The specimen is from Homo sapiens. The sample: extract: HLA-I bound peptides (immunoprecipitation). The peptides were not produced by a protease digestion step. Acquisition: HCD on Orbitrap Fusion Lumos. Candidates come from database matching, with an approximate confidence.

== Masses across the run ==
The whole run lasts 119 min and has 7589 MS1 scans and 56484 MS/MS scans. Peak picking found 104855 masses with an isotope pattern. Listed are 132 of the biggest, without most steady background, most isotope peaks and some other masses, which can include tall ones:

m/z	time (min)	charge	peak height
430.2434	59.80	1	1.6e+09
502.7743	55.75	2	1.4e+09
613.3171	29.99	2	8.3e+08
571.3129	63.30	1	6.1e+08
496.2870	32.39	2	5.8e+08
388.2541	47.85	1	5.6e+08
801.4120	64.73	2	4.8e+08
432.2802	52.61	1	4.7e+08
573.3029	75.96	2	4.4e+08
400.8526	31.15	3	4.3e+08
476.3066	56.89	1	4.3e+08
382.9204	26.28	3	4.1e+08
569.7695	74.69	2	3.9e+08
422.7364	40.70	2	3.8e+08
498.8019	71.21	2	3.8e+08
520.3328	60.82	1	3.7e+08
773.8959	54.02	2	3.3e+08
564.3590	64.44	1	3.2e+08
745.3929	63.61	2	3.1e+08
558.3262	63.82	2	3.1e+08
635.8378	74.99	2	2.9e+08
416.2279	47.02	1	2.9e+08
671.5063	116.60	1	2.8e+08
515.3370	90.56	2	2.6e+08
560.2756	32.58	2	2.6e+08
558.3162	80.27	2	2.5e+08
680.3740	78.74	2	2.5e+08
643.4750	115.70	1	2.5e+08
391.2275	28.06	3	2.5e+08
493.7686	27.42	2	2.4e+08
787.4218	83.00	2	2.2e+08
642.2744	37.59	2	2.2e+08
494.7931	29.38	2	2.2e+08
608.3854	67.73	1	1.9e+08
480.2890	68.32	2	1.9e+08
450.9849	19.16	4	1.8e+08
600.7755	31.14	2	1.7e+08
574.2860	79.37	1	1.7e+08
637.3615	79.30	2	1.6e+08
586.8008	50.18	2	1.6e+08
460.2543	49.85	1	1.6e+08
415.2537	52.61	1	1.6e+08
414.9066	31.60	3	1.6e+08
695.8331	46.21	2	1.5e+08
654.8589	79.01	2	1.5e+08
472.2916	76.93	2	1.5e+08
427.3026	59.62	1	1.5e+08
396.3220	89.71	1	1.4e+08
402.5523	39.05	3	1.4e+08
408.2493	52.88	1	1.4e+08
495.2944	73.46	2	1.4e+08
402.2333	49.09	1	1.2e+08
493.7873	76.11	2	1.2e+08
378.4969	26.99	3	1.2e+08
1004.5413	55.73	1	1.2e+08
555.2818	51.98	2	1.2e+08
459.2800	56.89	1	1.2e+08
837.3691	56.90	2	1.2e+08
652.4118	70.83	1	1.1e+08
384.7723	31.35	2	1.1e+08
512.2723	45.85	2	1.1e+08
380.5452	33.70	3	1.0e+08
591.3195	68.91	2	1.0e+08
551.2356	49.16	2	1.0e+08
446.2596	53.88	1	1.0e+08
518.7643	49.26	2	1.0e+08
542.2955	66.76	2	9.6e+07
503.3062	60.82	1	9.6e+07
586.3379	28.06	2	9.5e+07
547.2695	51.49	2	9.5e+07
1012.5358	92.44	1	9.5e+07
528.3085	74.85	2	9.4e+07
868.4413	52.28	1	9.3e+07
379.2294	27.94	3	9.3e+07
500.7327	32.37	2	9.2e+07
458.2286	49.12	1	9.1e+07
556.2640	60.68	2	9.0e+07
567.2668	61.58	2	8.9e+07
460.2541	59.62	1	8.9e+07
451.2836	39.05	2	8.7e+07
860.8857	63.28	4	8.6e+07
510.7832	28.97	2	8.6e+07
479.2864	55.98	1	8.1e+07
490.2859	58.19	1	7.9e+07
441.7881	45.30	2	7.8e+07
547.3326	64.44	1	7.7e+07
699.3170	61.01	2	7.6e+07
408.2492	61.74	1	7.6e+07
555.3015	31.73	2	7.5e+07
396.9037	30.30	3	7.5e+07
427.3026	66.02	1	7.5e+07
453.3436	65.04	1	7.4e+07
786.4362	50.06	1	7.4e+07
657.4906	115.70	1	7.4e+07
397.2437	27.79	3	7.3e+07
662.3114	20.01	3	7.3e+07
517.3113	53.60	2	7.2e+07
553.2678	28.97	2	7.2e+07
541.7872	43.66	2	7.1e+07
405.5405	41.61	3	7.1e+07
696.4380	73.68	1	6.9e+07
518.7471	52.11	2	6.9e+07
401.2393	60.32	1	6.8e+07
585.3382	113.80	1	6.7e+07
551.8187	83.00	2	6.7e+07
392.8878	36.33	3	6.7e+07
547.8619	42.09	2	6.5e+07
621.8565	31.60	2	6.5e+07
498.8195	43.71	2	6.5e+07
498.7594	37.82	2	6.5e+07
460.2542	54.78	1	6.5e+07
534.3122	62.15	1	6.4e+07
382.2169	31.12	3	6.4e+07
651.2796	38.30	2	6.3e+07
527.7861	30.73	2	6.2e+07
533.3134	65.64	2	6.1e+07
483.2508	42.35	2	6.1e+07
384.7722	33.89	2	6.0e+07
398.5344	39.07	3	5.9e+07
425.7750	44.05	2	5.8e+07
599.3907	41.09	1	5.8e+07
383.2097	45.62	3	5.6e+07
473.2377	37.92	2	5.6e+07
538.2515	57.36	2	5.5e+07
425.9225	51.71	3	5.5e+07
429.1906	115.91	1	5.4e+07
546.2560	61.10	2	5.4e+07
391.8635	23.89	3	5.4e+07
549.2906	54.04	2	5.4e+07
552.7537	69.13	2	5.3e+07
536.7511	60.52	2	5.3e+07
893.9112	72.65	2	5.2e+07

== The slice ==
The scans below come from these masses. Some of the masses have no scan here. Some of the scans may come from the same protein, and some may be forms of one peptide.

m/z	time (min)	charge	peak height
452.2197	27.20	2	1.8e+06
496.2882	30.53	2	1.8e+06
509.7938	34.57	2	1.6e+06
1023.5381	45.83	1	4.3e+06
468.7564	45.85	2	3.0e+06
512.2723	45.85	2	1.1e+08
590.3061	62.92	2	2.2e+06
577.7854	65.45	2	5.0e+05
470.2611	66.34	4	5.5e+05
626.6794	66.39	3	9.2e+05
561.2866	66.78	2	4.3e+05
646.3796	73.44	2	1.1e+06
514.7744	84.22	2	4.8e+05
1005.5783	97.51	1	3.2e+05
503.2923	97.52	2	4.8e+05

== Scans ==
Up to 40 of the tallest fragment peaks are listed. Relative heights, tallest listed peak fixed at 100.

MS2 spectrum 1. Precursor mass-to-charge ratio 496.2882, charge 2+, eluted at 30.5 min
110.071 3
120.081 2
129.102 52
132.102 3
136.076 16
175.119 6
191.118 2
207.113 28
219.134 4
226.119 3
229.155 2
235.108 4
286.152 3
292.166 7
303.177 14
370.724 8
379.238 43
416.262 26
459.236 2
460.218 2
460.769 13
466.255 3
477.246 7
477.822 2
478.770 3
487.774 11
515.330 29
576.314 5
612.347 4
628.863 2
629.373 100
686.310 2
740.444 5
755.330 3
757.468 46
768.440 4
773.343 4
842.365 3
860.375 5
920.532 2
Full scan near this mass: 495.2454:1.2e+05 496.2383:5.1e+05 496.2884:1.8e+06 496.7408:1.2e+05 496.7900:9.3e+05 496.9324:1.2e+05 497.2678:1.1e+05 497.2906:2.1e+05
Interpreted peaks: y1 (175.119), y3 (303.177), y4 (416.262), y5 (515.330), y6 (629.373), y7 (757.468), y7^2+ (379.238), y8 (920.532), y8^2+ (460.769), b2 (235.108), b4 (477.246), b5 (576.314), y3-17 (286.152), y6-17 (612.347), y7-17 (740.444), y7-17^2+ (370.724), b4-18 (459.236), b4-17 (460.218), a2 (207.113), precursor-17^2+ (487.774), YK internal (292.166), imm. Y (136.076)
Sequences that fit:
1. AYKNVIGAR, 0.99
Source protein: 14-3-3 protein epsilon (YWHAE, P62258)

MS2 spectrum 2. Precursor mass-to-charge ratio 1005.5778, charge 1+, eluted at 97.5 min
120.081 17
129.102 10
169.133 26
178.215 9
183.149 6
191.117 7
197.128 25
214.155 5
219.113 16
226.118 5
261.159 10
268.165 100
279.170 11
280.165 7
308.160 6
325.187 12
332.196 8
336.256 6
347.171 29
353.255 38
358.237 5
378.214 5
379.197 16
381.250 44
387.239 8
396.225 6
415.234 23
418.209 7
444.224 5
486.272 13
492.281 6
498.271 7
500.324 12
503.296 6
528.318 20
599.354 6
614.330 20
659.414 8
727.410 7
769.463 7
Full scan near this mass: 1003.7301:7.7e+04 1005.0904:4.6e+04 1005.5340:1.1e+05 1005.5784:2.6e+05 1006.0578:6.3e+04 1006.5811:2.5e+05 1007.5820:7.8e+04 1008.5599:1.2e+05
Interpreted peaks: y2 (279.170), y6 (659.414), b2 (219.113), b3 (347.171), b4 (444.224), b6 (614.330), b7 (727.410), y2-18 (261.159), a2 (191.117), PVA internal (268.165), QPV internal (325.187), AIF internal (332.196), PVAI internal (381.250), AQPV internal (396.225), PVAIF internal (528.318), imm. F (120.081)
Sequences that fit:
1. FAQPVAIFL, 0.99
Source protein: Liver carboxylesterase 1 (CES1, P23141)

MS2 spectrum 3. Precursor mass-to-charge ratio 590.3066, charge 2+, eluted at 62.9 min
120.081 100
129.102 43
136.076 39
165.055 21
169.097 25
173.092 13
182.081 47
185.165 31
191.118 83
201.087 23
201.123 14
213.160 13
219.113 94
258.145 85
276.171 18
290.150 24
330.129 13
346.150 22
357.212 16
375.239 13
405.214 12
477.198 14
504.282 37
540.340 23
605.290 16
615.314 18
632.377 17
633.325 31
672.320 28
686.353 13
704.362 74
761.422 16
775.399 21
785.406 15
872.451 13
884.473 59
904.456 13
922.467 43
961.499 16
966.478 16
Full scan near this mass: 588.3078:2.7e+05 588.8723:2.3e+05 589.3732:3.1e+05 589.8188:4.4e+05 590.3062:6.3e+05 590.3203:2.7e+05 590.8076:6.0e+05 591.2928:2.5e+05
Interpreted peaks: y3 (258.145), y4 (357.212), y6 (632.377), y7 (761.422), y9 (961.499), b2 (219.113), b3 (290.150), b8 (922.467), y8-18 (872.451), b8-18 (904.456), a2 (191.118), PA internal (169.097), AE-28 internal (173.092), AE internal (201.087), FK internal (276.171), AEE internal (330.129), FKV internal (375.239), EFK internal (405.214), AEEF internal (477.198), EFKV internal (504.282), imm. F (120.081)
Sequences that fit:
1. FAAEEFKVPAA, 0.99
Source protein: Ubiquitin-fold modifier 1 (UFM1, P61960)

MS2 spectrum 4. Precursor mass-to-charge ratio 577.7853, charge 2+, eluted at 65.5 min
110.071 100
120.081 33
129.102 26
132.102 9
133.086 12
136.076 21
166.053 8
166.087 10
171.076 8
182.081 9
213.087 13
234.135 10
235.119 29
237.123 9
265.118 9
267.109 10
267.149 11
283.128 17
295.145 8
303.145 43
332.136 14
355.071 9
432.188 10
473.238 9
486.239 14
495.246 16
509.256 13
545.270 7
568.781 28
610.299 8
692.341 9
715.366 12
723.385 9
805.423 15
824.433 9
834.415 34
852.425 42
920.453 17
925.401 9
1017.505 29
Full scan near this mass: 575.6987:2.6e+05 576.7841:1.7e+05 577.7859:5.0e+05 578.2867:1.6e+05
Interpreted peaks: y1 (166.087), y2 (303.145), y3 (432.188), y4 (545.270), y5 (692.341), y6 (805.423), y7 (920.453), y8 (1017.505), y8^2+ (509.256), b2 (235.119), b5 (610.299), b6 (723.385), b7 (852.425), b8^2+ (495.246), b3-18 (332.136), b7-18 (834.415), b8-18^2+ (486.239), a7 (824.433), precursor-18^2+ (568.781), PD internal (213.087), EH internal (267.109), PDIF internal (473.238), PDIFIE internal (715.366), imm. H (110.071), imm. F (120.081)
Sequences that fit:
1. HPDIFIEHF, 0.99
Source protein: DEP domain-containing protein 7 (DEPDC7, Q96QD5)

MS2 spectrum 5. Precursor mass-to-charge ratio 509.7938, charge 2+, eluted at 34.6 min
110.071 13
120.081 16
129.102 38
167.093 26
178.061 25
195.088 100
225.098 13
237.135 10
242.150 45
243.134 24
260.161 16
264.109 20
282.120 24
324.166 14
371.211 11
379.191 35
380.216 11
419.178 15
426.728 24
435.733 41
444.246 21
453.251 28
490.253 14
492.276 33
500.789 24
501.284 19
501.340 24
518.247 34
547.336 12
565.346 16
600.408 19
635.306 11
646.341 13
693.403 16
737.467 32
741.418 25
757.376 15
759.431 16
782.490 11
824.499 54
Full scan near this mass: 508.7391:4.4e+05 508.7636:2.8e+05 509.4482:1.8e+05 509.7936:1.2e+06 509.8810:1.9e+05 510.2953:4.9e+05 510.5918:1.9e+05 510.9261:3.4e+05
Interpreted peaks: y2 (260.161), y4 (501.340), y5 (600.408), y6 (737.467), y7 (824.499), b2 (195.088), b3 (282.120), b4 (419.178), b5 (518.247), b6 (646.341), b7 (759.431), b7^2+ (380.216), b8^2+ (444.246), y2-18 (242.150), y2-17 (243.134), b3-18 (264.109), b7-18 (741.418), b7-18^2+ (371.211), b8-17^2+ (435.733), a2 (167.093), a5 (490.253), precursor-18^2+ (500.789), precursor-17^2+ (501.284), HS internal (225.098), HV internal (237.135), SHV internal (324.166), imm. H (110.071)
Sequences that fit:
1. GHSHVKLQL, 0.99
Source protein: Armadillo repeat-containing protein 8 (ARMC8, Q8IUR7)

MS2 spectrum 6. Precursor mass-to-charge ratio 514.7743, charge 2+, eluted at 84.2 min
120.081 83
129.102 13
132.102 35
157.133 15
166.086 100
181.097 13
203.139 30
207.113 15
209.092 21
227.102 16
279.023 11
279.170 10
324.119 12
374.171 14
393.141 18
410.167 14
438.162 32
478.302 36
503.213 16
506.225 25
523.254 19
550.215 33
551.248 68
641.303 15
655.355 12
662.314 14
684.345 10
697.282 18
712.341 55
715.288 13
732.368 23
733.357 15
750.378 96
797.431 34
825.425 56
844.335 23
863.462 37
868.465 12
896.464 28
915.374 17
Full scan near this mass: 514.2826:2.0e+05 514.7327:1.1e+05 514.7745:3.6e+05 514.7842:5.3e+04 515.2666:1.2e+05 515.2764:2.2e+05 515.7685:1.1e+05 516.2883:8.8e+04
Interpreted peaks: y1 (166.086), y2 (279.170), y4 (478.302), b2 (209.092), b3 (324.119), b4 (438.162), b5 (551.248), b7 (750.378), b8 (863.462), b6-17 (662.314), b7-18 (732.368), b7-17 (733.357), a2 (181.097), a4 (410.167), a5 (523.254), imm. F (120.081)
Sequences that fit:
1. [Gln->pyro-Glu]-QPDNIKALF, 0.99
Source protein: Peptidyl-prolyl cis-trans isomerase FKBP8 (FKBP8, Q14318)

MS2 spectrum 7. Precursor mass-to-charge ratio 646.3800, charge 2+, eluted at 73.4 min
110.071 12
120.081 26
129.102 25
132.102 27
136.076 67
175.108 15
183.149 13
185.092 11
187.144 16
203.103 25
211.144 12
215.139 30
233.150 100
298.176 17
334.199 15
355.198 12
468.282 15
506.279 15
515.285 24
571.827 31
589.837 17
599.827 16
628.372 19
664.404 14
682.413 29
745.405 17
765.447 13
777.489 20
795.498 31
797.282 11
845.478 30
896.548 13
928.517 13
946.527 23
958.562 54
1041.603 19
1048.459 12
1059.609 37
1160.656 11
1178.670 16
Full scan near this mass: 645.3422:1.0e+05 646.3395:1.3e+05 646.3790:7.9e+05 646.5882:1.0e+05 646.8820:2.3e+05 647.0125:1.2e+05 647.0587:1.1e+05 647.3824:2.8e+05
Interpreted peaks: y1 (132.102), y2 (233.150), y3 (334.199), y10 (1178.670), y10^2+ (589.837), b2 (211.144), b4 (468.282), b6 (682.413), b7 (795.498), b8 (958.562), b9 (1059.609), b10 (1160.656), y2-18 (215.139), b6-18 (664.404), b7-18 (777.489), b9-18 (1041.603), b10-18^2+ (571.827), a2 (183.149), TT-28 internal (175.108), TT-18 internal (185.092), TT internal (203.103), PEK internal (355.198), imm. Y (136.076)
Sequences that fit:
1. LPEKLTIYTTL, 0.99
Source protein: Nuclear cap-binding protein subunit 1 (NCBP1, Q09161)

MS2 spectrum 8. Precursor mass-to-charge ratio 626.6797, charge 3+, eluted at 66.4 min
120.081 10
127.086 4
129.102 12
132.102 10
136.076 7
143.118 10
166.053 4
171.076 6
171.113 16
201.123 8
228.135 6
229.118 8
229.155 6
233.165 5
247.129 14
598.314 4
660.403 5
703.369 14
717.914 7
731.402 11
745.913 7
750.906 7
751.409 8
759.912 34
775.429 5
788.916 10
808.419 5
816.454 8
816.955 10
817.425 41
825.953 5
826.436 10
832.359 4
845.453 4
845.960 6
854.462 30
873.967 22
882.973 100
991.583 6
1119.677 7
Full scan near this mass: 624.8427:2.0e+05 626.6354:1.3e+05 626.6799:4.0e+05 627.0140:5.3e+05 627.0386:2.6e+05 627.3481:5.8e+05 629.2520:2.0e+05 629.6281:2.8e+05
Interpreted peaks: y1 (132.102), y2 (247.129), y8 (991.583), y9 (1119.677), y11^2+ (660.403), y12^2+ (717.914), y13^2+ (775.429), y14^2+ (825.953), y15^2+ (854.462), y16^2+ (882.973), b2 (171.113), b3 (228.135), b14^2+ (759.912), b15^2+ (816.454), b16^2+ (873.967), y2-18 (229.118), y15-18^2+ (845.453), b14-18^2+ (750.906), a2 (143.118), TV internal (201.123), imm. F (120.081), b14-18^2+ isotope (751.409), b15^2+ isotope (816.955), y15-18^2+ isotope (845.960)
Sequences that fit:
1. LGGTDDTVKKKDLFLDL, 0.98
Source protein: Liver carboxylesterase 1 (CES1, P23141)

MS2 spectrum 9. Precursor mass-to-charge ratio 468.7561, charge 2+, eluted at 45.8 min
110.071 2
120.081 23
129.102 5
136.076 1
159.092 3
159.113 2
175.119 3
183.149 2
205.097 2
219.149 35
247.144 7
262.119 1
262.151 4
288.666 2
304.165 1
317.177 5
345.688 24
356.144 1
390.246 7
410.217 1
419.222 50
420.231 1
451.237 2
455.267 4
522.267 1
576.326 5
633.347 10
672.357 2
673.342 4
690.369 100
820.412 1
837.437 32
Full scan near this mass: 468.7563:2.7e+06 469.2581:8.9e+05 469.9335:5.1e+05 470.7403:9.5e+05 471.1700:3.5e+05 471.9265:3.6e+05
Interpreted peaks: y1 (175.119), y2 (262.151), y3 (390.246), y4 (576.326), y4^2+ (288.666), y5 (633.347), y5^2+ (317.177), y6 (690.369), y6^2+ (345.688), y7 (837.437), y7^2+ (419.222), b2 (247.144), b3 (304.165), y6-18 (672.357), y6-17 (673.342), y7-17 (820.412), y7-18^2+ (410.217), a2 (219.149), FG internal (205.097), FGG internal (262.119), imm. F (120.081), imm. W (159.092)
Sequences that fit:
1. VFGGWKSR, 0.99
Source protein: Alcohol dehydrogenase 6 (ADH6, P28332)

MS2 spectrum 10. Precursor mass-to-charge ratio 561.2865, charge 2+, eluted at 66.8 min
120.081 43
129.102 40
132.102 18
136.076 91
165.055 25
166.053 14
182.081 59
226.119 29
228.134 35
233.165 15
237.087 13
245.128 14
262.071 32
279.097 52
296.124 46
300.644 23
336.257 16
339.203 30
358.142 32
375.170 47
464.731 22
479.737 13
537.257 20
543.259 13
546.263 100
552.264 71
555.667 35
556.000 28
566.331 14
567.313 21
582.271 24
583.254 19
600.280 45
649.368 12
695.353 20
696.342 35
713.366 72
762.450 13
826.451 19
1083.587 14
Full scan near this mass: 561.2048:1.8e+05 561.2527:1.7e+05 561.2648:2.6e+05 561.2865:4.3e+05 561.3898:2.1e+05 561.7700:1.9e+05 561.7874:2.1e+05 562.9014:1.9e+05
Interpreted peaks: y1 (182.081), y2 (296.124), b2 (228.134), b3 (375.170), b5 (600.280), b6 (713.366), b7 (826.451), y2-17 (279.097), b3-17 (358.142), b5-18 (582.271), b5-17 (583.254), b6-64 (649.368), b6-18 (695.353), b6-17 (696.342), b7-64 (762.450), PQ internal (226.119), PQL internal (339.203), PQLLN internal (566.331), imm. Y (136.076)
Sequences that fit:
1. QVM[Oxidation]PQLLNY, 0.99
Source protein: Programmed cell death protein 2 (PDCD2, Q16342)

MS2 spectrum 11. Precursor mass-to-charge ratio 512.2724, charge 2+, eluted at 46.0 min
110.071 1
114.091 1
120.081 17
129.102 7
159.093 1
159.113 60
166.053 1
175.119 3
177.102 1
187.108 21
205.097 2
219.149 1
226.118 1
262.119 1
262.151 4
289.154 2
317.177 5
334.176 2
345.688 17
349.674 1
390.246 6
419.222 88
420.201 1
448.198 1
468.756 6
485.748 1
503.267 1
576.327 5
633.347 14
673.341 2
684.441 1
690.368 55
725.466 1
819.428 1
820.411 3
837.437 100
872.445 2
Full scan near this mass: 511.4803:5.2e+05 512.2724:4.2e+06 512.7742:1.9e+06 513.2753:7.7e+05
Against scan 9, the neutral mass is about 87.03 Da heavier. Shared peaks include that scan's y3, y4, y5, y5^2+, y6, y6^2+, y7 and y7^2+. Moved by the same mass: that scan's b2 to 334.176 (b3 here).
Interpreted peaks: y1 (175.119), y2 (262.151), y3 (390.246), y4 (576.327), y5 (633.347), y5^2+ (317.177), y6 (690.368), y6^2+ (345.688), y7 (837.437), y7^2+ (419.222), y8^2+ (468.756), b2 (187.108), b3 (334.176), y6-17 (673.341), y7-18 (819.428), y7-17 (820.411), a2 (159.113), precursor-18^2+ (503.267), FG-28 internal (177.102), FG internal (205.097), FGG internal (262.119), FGGW internal (448.198), imm. F (120.081), imm. W (159.093)
Sequences that fit:
1. SVFGGWKSR, 0.99
Source protein: Alcohol dehydrogenase 6 (ADH6, P28332)

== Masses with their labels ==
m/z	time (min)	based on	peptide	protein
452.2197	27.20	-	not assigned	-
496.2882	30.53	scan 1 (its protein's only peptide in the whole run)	AYKNVIGAR	YWHAE (rests on one peptide)
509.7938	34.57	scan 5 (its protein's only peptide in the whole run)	GHSHVKLQL	ARMC8 (rests on one peptide)
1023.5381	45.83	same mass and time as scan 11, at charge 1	SVFGGWKSR	ADH6
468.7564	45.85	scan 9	VFGGWKSR	ADH6
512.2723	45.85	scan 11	SVFGGWKSR	ADH6
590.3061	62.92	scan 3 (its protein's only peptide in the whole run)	FAAEEFKVPAA	UFM1 (rests on one peptide)
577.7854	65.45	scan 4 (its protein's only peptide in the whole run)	HPDIFIEHF	DEPDC7 (rests on one peptide)
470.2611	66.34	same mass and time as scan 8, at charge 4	LGGTDDTVKKKDLFLDL	CES1
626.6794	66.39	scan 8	LGGTDDTVKKKDLFLDL	CES1
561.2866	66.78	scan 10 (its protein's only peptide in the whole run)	QVM[Oxidation]PQLLNY	PDCD2 (rests on one peptide)
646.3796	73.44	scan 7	LPEKLTIYTTL	NCBP1
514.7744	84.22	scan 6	[Gln->pyro-Glu]-QPDNIKALF	FKBP8
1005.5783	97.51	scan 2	FAQPVAIFL	CES1
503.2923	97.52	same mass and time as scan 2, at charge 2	FAQPVAIFL	CES1

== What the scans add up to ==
- Scans 2 and 8: 2 peptides of Liver carboxylesterase 1 (CES1, P23141). These scans cover residues 43-51 and 404-420 of its 567 residues.
- Scans 9 and 11: 2 peptides of Alcohol dehydrogenase 6 (ADH6, P28332). These scans cover residues 318-326 of its 368 residues.